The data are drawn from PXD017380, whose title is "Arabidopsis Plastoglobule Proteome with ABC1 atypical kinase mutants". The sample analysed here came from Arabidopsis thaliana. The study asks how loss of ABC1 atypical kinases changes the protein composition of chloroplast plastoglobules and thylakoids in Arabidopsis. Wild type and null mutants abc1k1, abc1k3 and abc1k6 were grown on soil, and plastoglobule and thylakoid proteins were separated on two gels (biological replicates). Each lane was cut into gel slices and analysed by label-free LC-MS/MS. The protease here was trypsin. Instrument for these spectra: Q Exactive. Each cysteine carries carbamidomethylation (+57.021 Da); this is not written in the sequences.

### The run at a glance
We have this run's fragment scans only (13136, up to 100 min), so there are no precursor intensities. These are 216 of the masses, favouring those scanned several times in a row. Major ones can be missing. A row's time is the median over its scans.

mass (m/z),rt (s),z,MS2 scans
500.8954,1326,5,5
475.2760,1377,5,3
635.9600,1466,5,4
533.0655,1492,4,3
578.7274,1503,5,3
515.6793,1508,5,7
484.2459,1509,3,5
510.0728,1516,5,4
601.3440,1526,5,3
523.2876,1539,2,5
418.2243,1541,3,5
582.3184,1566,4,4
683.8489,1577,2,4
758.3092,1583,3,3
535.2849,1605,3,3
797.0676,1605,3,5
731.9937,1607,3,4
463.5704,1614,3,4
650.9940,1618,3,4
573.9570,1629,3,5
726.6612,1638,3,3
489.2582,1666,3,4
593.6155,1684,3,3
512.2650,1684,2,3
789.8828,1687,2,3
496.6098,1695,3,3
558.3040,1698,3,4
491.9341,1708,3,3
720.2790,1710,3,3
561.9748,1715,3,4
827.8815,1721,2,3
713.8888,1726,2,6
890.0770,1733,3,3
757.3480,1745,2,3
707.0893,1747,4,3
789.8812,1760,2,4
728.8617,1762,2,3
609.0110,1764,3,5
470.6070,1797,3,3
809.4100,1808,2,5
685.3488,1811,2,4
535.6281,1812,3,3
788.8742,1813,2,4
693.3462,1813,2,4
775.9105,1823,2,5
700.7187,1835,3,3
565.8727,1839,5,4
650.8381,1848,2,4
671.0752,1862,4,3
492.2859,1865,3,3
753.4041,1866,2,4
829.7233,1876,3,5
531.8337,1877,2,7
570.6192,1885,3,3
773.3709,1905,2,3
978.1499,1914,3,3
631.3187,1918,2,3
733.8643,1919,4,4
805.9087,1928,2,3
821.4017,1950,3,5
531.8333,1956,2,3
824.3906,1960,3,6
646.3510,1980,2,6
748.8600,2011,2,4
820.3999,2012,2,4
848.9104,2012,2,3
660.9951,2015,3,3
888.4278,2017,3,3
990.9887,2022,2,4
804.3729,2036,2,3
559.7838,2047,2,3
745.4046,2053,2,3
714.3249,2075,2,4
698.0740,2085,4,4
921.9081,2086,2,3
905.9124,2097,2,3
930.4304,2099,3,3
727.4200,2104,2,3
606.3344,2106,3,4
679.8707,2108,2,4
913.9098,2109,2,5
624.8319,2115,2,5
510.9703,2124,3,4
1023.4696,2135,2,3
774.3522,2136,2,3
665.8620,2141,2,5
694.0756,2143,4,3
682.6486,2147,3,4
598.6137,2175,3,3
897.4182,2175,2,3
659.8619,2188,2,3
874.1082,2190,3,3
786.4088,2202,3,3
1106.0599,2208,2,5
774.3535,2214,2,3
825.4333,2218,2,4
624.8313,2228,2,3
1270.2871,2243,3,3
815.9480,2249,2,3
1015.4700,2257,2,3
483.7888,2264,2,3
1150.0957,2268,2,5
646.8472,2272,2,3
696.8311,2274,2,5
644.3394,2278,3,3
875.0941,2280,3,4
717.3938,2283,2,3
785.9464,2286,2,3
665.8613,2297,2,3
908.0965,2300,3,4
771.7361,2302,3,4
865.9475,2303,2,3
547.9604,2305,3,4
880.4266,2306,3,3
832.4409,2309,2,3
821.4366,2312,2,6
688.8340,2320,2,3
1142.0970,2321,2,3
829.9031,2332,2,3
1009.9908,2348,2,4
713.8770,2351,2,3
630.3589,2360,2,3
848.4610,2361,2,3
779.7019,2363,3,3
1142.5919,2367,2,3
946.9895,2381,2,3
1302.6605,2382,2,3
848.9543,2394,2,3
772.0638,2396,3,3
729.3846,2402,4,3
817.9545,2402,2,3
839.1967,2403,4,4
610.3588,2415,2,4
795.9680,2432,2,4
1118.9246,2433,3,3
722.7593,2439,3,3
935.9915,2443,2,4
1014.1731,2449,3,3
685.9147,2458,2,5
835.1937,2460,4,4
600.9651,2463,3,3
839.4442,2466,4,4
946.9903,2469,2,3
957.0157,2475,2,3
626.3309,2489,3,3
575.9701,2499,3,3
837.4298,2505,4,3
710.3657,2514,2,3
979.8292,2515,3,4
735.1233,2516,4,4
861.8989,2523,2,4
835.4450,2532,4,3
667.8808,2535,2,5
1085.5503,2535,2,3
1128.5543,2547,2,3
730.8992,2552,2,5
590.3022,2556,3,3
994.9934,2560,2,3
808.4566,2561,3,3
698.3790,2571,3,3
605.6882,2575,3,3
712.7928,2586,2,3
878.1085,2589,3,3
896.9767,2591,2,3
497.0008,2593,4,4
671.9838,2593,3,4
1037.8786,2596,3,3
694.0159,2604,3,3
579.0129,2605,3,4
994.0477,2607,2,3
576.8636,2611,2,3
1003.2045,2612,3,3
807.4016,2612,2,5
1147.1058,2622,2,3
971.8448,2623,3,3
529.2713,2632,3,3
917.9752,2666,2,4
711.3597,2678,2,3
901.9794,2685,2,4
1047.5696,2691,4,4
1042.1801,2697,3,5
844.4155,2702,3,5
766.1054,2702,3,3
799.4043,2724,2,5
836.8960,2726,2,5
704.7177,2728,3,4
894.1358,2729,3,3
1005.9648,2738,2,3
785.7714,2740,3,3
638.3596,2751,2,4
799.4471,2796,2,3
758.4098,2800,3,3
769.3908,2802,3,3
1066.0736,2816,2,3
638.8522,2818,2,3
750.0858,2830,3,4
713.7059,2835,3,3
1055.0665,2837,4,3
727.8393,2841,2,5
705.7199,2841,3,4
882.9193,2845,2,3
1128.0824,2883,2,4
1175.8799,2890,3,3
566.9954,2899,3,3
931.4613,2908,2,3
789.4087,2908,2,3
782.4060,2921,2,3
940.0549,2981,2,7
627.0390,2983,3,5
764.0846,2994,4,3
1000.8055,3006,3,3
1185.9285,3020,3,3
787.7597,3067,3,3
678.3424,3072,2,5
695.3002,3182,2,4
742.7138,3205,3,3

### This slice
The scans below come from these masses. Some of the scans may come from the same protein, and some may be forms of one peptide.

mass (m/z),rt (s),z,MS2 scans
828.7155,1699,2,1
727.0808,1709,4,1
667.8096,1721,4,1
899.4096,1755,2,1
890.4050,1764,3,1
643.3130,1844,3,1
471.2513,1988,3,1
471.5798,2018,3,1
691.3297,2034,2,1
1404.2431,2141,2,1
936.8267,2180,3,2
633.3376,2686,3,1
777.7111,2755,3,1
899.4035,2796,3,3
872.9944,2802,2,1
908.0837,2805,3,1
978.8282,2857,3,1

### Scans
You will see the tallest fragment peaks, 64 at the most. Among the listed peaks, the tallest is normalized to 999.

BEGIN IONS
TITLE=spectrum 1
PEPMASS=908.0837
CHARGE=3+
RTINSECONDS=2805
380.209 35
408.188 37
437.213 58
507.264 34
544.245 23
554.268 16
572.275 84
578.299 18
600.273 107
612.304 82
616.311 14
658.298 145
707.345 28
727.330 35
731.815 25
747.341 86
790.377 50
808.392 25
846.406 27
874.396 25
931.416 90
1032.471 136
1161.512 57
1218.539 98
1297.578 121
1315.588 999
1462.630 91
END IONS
Proposed sequence: (-17.03)-QVEPYFVAETIM(+15.99)PGETGFDSYGASK - 99%
Assigned peaks: 507.264 y(5)-H2O, 572.275 a(5), 578.299 internal-PYFVA, 600.273 b(5), 612.304 y(6), 658.298 y(13)^2+, 707.345 internal-PYFVAE, 727.330 y(7), 731.815 y(14)^2+, 747.341 b(6), 846.406 b(7), 874.396 y(8), 931.416 y(9), 1032.471 y(10), 1161.512 y(11), 1218.539 y(12), 1297.578 y(13)-H2O, 1315.588 y(13), 1462.630 y(14)

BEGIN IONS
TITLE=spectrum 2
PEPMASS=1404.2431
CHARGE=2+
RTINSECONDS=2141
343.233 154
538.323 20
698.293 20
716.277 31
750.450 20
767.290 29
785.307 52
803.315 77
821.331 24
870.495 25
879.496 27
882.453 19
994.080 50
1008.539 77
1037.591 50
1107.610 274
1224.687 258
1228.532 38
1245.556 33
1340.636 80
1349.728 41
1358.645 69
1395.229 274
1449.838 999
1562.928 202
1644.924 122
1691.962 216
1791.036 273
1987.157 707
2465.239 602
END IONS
Proposed sequence: ASSDNGTTSPVVEIPKPASVAVEEVPVK - 90%
Assigned peaks: 343.233 y(3), 538.323 internal-PVVEI, 716.277 b(8)-H2O, 803.315 b(9)-H2O, 821.331 b(9), 870.495 y(8), 994.080 y(19)^2+, 1037.591 y(20)^2+, 1224.687 y(12), 1228.532 b(13)-NH3, 1245.556 b(13), 1340.636 b(14)-H2O, 1358.645 b(14), 1395.229 prec-H2O^2+, 1449.838 y(14), 1562.928 y(15), 1691.962 y(16), 1791.036 y(17), 1987.157 y(19), 2465.239 b(25)

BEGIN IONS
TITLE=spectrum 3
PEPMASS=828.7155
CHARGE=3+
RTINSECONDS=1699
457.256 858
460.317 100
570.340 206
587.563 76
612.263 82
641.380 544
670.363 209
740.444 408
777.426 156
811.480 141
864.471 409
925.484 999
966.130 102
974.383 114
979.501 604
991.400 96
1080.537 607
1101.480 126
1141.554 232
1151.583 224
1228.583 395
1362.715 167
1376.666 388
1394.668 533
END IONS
Proposed sequence: AESSSASENGAVGGEATDSSTETVIK - 90%
Assigned peaks: 460.317 y(4), 777.426 y(7), 864.471 y(8), 974.383 b(11)-NH3, 979.501 y(9), 991.400 b(11), 1080.537 y(10), 1151.583 y(11), 1376.666 y(14)-H2O, 1394.668 y(14)

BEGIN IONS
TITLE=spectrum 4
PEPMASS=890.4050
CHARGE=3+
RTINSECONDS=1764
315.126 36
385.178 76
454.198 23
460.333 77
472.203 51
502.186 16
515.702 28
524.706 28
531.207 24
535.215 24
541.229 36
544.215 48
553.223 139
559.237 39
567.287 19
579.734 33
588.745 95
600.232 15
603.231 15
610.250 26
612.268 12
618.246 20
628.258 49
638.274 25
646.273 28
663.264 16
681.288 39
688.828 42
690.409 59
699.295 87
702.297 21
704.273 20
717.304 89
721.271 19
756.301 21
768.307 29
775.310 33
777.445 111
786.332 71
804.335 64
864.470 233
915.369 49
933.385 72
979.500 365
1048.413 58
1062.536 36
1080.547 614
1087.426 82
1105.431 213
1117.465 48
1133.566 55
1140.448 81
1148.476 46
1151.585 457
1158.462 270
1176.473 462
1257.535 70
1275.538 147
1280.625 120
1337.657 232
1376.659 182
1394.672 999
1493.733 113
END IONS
Compared with scan 3, the neutral mass is about 185.07 Da heavier. The peaks in common include that scan's y(8), y(9), y(10), y(11) and y(14). Shifted by that mass: that scan's b(11) to 1176.473 (b(13) here).
Proposed sequence: SPAESSSASEN(+0.98)GAVGGEATDSSTETVIK - 99%
Assigned peaks: 385.178 b(4), 454.198 b(5)-H2O, 472.203 b(5), 541.229 b(6)-H2O, 559.237 b(6), 567.287 y(11)-H2O^2+, 628.258 b(7)-H2O, 646.273 b(7), 688.828 y(14)-H2O^2+, 690.409 y(6), 699.295 b(8)-H2O, 717.304 b(8), 777.445 y(7), 786.332 b(9)-H2O, 804.335 b(9), 864.470 y(8), 915.369 b(10)-H2O, 933.385 b(10), 979.500 y(9), 1048.413 b(11), 1062.536 y(10)-H2O, 1080.547 y(10), 1087.426 b(12)-H2O, 1105.431 b(12), 1133.566 y(11)-H2O, 1148.476 a(13), 1151.585 y(11), 1158.462 b(13)-H2O, 1176.473 b(13), 1257.535 b(14)-H2O, 1275.538 b(14), 1280.625 y(12), 1337.657 y(13), 1376.659 y(14)-H2O, 1394.672 y(14), 1493.733 y(15)

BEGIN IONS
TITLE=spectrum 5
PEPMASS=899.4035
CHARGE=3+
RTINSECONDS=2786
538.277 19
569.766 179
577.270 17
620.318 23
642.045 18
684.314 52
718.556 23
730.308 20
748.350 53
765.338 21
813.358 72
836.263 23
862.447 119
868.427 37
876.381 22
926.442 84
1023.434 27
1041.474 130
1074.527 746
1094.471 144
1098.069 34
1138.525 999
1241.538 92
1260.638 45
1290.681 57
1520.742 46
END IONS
Proposed sequence: FDSSTNLEEAFMSVPDLETM(+15.99)NFR - 90%
Assigned peaks: 569.766 y(9)^2+, 620.318 y(5)-CH4SO, 684.314 y(5), 765.338 b(7), 813.358 y(6), 862.447 y(7)-CH4SO, 876.381 b(8)-H2O, 926.442 y(7), 1023.434 b(9), 1041.474 y(8), 1074.527 y(9)-CH4SO, 1094.471 b(10), 1138.525 y(9), 1241.538 b(11)

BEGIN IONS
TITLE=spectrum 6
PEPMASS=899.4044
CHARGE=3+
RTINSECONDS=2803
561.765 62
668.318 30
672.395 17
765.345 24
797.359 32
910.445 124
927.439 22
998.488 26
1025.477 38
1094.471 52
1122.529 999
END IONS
Proposed sequence: FDSSTNLEEAFM(+15.99)SVPDLETMNFR - 90%
Assigned peaks: 561.765 y(9)^2+, 668.318 y(5), 765.345 b(7), 797.359 y(6), 910.445 y(7), 1025.477 y(8), 1094.471 b(10), 1122.529 y(9)

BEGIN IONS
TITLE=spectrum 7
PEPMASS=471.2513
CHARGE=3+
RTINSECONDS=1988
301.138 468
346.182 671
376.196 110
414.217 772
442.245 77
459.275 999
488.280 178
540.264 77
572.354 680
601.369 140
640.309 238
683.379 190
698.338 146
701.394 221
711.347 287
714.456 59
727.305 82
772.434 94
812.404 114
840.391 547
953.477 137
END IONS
Proposed sequence: YHLPEAELLNGR - 99%
Assigned peaks: 346.182 y(3), 414.217 b(3), 442.245 y(4)-NH3, 459.275 y(4), 572.354 y(5), 640.309 b(5), 683.379 y(6)-H2O, 701.394 y(6), 711.347 b(6), 772.434 y(7), 840.391 b(7), 953.477 b(8)

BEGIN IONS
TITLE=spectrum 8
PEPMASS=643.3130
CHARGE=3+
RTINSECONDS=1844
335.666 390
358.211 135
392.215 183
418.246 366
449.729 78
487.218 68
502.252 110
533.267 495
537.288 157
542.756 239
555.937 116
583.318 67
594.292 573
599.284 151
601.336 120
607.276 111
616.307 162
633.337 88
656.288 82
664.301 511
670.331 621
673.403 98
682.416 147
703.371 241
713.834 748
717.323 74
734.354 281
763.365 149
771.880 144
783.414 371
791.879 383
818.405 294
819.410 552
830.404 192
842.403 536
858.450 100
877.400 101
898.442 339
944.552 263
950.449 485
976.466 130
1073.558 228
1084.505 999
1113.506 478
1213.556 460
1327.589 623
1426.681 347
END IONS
Proposed sequence: FPTGVVNEGEDIHDGSVR - 99%
Assigned peaks: 335.666 y(6)^2+, 392.215 y(7)^2+, 418.246 y(4), 449.729 y(8)^2+, 533.267 y(5), 542.756 y(10)^2+, 583.318 b(6)-H2O, 594.292 y(17)^3+, 601.336 b(6), 607.276 y(11)^2+, 664.301 y(12)^2+, 670.331 y(6), 713.834 y(13)^2+, 763.365 y(14)^2+, 783.414 y(7), 791.879 y(15)^2+, 842.403 y(16)^2+, 877.400 b(17)^2+, 898.442 y(8), 1084.505 y(10), 1213.556 y(11), 1327.589 y(12), 1426.681 y(13)

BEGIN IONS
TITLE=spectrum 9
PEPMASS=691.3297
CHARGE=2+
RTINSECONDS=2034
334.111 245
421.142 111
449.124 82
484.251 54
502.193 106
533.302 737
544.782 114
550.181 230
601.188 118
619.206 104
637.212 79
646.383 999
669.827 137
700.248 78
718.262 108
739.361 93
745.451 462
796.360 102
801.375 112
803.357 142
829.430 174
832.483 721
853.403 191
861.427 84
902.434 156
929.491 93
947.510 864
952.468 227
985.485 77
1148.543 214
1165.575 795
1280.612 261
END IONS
Proposed sequence: TDW(+31.99)DSVIVSEAK - 90%
Assigned peaks: 533.302 y(5), 550.181 b(4), 619.206 b(5)-H2O, 637.212 b(5), 646.383 y(6), 718.262 b(6)-H2O, 745.451 y(7), 832.483 y(8), 929.491 y(9)-H2O, 947.510 y(9), 1148.543 y(10)-NH3, 1165.575 y(10), 1280.612 y(11)

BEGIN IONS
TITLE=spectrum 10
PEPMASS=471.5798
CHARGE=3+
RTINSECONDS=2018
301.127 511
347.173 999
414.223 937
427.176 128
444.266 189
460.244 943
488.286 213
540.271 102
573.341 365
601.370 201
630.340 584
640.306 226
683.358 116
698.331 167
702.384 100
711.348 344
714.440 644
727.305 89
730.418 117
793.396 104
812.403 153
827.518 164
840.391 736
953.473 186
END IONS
Compared with scan 7, this peptide measures about 0.99 Da heavier. The peaks in common include scan 7's b(5), b(6), b(7) and b(8). Shifted by that mass: scan 7's y(3) to 347.173, y(5) to 573.341, y(6) to 702.384.
Proposed sequence: YHLPEAELLN(+0.98)GR - 90%
Assigned peaks: 301.127 b(2), 347.173 y(3), 460.244 y(4), 540.271 internal-PEAEL, 573.341 y(5), 640.306 b(5), 702.384 y(6), 711.348 b(6), 840.391 b(7), 953.473 b(8)

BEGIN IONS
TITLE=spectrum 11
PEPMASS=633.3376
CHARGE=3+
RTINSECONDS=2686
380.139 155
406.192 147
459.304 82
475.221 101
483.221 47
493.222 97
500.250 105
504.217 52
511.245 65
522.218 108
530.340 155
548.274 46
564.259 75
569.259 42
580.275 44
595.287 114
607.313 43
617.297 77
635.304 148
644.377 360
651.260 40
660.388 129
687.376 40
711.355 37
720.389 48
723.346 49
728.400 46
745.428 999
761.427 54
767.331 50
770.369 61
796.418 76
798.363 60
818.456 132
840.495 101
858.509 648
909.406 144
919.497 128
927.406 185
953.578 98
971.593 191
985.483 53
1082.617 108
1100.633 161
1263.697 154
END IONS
Proposed sequence: AASEYLYEILTNANVVK - 99%
Assigned peaks: 504.217 b(5)-H2O, 522.218 b(5), 530.340 y(5), 569.259 internal-EYLY, 607.313 a(6), 617.297 b(6)-H2O, 635.304 b(6), 644.377 y(6), 728.400 y(7)-NH3, 745.428 y(7), 761.427 y(13)-H2O^2+, 770.369 a(7), 798.363 b(7), 840.495 y(8)-H2O, 858.509 y(8), 909.406 b(8)-H2O, 927.406 b(8), 953.578 y(9)-H2O, 971.593 y(9), 1082.617 y(10)-H2O, 1100.633 y(10), 1263.697 y(11)

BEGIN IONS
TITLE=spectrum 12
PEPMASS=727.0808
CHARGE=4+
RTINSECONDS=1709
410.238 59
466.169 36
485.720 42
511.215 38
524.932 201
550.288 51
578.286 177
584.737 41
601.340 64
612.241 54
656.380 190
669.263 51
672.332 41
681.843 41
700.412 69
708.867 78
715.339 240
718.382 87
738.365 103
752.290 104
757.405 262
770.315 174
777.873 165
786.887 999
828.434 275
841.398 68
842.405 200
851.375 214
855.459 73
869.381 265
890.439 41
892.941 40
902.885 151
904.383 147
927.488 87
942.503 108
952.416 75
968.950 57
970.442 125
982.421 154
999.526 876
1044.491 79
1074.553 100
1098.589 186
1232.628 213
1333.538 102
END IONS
Proposed sequence: DGSSHQGTVTSM(+15.99)EPNEGTFVLHSENTK - 99%
Assigned peaks: 466.169 b(5)-H2O, 485.720 b(10)^2+, 524.932 y(14)^3+, 578.286 y(5), 612.241 b(6), 669.263 b(7), 672.332 y(12)-H2O^2+, 715.339 y(6), 738.365 y(13)^2+, 752.290 b(8)-H2O, 770.315 b(8), 777.873 y(14)-H2O^2+, 786.887 y(14)^2+, 828.434 y(7), 842.405 y(15)-H2O^2+, 851.375 b(9)-H2O, 869.381 b(9), 927.488 y(8), 952.416 b(10)-H2O, 970.442 b(10), 1074.553 y(9), 1232.628 y(11), 1333.538 b(13)

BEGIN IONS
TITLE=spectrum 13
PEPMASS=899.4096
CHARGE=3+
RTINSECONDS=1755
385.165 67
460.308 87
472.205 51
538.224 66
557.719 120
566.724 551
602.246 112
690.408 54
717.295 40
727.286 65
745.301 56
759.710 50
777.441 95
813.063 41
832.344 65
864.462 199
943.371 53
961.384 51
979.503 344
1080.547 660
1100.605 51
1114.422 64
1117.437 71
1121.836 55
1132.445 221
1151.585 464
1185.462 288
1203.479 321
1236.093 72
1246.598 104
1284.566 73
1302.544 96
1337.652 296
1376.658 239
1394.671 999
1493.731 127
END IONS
Proposed sequence: SPAESSS(+27.99)ASENGAVGGEATDSSTETVIK - 35% / SPAESS(+27.99)SASENGAVGGEATDSSTETVIK - 35% / S(+27.99)PAESSSASENGAVGGEATDSSTETVIK - 5% / SPAES(+27.99)SSASENGAVGGEATDSSTETVIK - 5%
Too few site-determining ions to place the modification firmly.
Assigned peaks for the first candidate: 460.308 y(4), 472.205 b(5), 690.408 y(6), 727.286 b(8)-H2O, 745.301 b(8), 777.441 y(7), 832.344 b(9), 864.462 y(8), 943.371 b(10)-H2O, 961.384 b(10), 979.503 y(9), 1080.547 y(10), 1114.422 b(12)-H2O, 1132.445 b(12), 1151.585 y(11), 1185.462 b(13)-H2O, 1203.479 b(13), 1302.544 b(14), 1337.652 y(13), 1376.658 y(14)-H2O, 1394.671 y(14), 1493.731 y(15)

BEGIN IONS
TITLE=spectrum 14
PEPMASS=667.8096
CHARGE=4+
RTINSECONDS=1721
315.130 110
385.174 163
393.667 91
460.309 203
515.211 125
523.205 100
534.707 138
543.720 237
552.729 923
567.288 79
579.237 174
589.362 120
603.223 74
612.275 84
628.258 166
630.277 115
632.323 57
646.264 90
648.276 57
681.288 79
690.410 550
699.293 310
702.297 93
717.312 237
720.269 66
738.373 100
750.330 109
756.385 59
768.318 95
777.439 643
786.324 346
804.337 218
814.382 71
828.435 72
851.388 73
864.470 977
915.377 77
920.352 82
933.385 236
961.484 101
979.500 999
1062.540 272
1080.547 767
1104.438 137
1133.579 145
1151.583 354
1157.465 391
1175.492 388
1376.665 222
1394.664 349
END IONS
Relative to scan 4, the neutral mass is about 0.98 Da lighter. Shared peaks include that scan's b(10), y(6), y(7), y(8), y(9), y(10), y(11) and y(14). Shifted by that mass: that scan's b(12) to 1104.438, b(13) to 1175.492.
Proposed sequence: SPAESSSASENGAVGGEATDSSTETVIK - 99%
Assigned peaks: 315.130 internal-GGEA, 385.174 b(4), 460.309 y(4), 567.288 y(11)-H2O^2+, 589.362 y(5), 628.258 b(7)-H2O, 646.264 b(7), 690.410 y(6), 699.293 b(8)-H2O, 717.312 b(8), 738.373 y(15)-H2O^2+, 777.439 y(7), 786.324 b(9)-H2O, 804.337 b(9), 864.470 y(8), 915.377 b(10)-H2O, 933.385 b(10), 961.484 y(9)-H2O, 979.500 y(9), 1062.540 y(10)-H2O, 1080.547 y(10), 1104.438 b(12), 1133.579 y(11)-H2O, 1151.583 y(11), 1157.465 b(13)-H2O, 1175.492 b(13), 1376.665 y(14)-H2O, 1394.664 y(14)

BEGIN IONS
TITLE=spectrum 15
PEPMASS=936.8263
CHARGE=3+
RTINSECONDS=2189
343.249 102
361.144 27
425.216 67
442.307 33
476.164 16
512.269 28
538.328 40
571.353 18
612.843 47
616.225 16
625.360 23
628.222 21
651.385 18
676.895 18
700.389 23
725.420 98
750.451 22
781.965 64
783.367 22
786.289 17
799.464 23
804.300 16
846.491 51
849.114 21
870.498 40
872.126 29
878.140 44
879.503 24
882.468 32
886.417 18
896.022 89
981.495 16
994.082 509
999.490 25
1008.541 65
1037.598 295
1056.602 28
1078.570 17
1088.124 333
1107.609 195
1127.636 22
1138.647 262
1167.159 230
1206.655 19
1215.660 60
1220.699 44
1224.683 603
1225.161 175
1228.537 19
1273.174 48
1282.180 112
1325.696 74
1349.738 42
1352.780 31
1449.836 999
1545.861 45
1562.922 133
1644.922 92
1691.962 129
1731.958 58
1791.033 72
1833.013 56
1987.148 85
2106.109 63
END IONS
Against scan 2, the neutral mass is about 0.99 Da heavier. The peaks in common include scan 2's y(12), y(14), y(15), y(16), y(17), y(19), y(19)^2+ and y(20)^2+.
Proposed sequence: ASSDN(+0.98)GTTSPVVEIPKPASVAVEEVPVK - 98%
Assigned peaks: 442.307 y(4), 476.164 b(5), 538.328 internal-PVVEI, 571.353 y(5), 612.843 y(12)^2+, 616.225 b(7)-H2O, 676.895 y(13)^2+, 700.389 y(6), 725.420 y(14)^2+, 781.965 y(15)^2+, 799.464 y(7), 804.300 b(9)-H2O, 846.491 y(16)^2+, 870.498 y(8), 896.022 y(17)^2+, 994.082 y(19)^2+, 1037.598 y(20)^2+, 1056.602 y(10), 1088.124 y(21)^2+, 1127.636 y(11), 1138.647 y(22)^2+, 1167.159 y(23)^2+, 1215.660 y(24)-H2O^2+, 1224.683 y(12), 1228.537 b(13)-H2O, 1273.174 y(25)-H2O^2+, 1282.180 y(25)^2+, 1325.696 y(26)^2+, 1352.780 y(13), 1449.836 y(14), 1562.922 y(15), 1691.962 y(16), 1791.033 y(17), 1987.148 y(19)

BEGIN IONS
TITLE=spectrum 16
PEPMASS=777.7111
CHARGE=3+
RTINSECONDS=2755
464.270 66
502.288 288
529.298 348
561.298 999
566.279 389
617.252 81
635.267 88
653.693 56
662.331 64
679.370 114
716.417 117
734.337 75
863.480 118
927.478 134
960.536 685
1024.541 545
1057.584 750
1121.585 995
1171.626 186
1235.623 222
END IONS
Proposed sequence: DGVSFEVAQYNPPFTLPFM(+15.99)R - 90%
Assigned peaks: 529.298 y(9)-CH4SO^2+, 561.298 y(9)^2+, 566.279 y(4), 617.252 b(6)-H2O, 635.267 b(6), 662.331 y(5)-NH3, 679.370 y(5), 716.417 y(6)-CH4SO, 734.337 b(7), 863.480 y(7)-CH4SO, 927.478 y(7), 960.536 y(8)-CH4SO, 1024.541 y(8), 1057.584 y(9)-CH4SO, 1121.585 y(9), 1171.626 y(10)-CH4SO, 1235.623 y(10)

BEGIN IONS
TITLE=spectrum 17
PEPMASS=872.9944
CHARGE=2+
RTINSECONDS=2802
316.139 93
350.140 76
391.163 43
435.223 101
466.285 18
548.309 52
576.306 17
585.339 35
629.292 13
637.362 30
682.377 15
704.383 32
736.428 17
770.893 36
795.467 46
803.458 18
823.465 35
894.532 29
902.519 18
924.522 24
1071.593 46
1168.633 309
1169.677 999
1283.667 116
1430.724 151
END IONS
Proposed sequence: LSDFIPGLVVSELVEK - 90%
Assigned peaks: 548.309 a(5), 576.306 b(5), 585.339 y(11)^2+, 704.383 y(6), 803.458 y(7), 902.519 y(8), 924.522 b(9)-H2O, 1169.677 y(11)

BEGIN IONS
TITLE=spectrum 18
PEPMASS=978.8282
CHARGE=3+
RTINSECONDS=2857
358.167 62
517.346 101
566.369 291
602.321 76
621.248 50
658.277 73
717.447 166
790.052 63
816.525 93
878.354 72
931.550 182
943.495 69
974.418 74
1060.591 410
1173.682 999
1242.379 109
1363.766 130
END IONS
Proposed sequence: NVEDYQELLDTNNNVLEDVSIGSILK - 90%
Assigned peaks: 621.248 b(5), 717.447 y(7), 816.525 y(8), 878.354 b(7), 931.550 y(9), 974.418 b(8)-NH3, 1060.591 y(10), 1173.682 y(11)

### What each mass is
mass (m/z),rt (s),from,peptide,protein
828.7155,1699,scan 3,AESSSASENGAVGGEATDSSTETVIK,LIL3.2
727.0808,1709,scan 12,DGSSHQGTVTSM(+15.99)EPNEGTFVLHSENTK,Signal recognition particle receptor subunit beta (A0A5S9Y1P0)
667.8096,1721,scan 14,SPAESSSASENGAVGGEATDSSTETVIK,LIL3.2
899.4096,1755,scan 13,SPAESSS(+27.99)ASENGAVGGEATDSSTETVIK (site uncertain),LIL3.2
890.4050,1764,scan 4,SPAESSSASEN(+0.98)GAVGGEATDSSTETVIK,LIL3.2
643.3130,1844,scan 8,FPTGVVNEGEDIHDGSVR,NUDT2
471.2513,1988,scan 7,YHLPEAELLNGR,LIL3.2 (or a close relative)
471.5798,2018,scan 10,YHLPEAELLN(+0.98)GR,LIL3.2 (or a close relative)
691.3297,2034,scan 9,TDW(+31.99)DSVIVSEAK,LIL3.2
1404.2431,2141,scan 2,ASSDNGTTSPVVEIPKPASVAVEEVPVK,LIL3.2
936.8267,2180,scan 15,ASSDN(+0.98)GTTSPVVEIPKPASVAVEEVPVK,LIL3.2
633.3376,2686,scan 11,AASEYLYEILTNANVVK,Signal recognition particle receptor subunit beta (A0A5S9Y1P0)
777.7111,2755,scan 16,DGVSFEVAQYNPPFTLPFM(+15.99)R,At3g10130
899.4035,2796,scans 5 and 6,FDSSTNLEEAFMSVPDLETM(+15.99)NFR,At3g10130
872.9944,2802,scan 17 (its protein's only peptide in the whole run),LSDFIPGLVVSELVEK,T15B16.3 (rests on one peptide)
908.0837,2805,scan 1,(-17.03)-QVEPYFVAETIM(+15.99)PGETGFDSYGASK,At3g10130
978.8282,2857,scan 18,NVEDYQELLDTNNNVLEDVSIGSILK,Uncharacterized protein (A0A654E7L6)

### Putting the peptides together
- Scans 1, 5, 6 and 16: 3 peptides of Heme-binding-like protein At3g10130, chloroplastic (At3g10130, Q9SR77). These scans cover residues 98-120, 132-156 and 277-296 of its 309 residues.
- Scans 2, 3, 4, 7, 9, 10, 13, 14 and 15: 5 peptides of Light-harvesting complex-like protein 3 isotype 2, chloroplastic (LIL3.2, Q6NKS4). These scans cover residues 43-98, 120-131 and 165-176 of its 258 residues. 1 of the peptides could also come from a close relative.
- Scans 11 and 12: 2 peptides of Signal recognition particle receptor subunit beta (C24_LOCUS21274, A0A5S9Y1P0). These scans cover residues 104-130 and 177-193 of its 286 residues.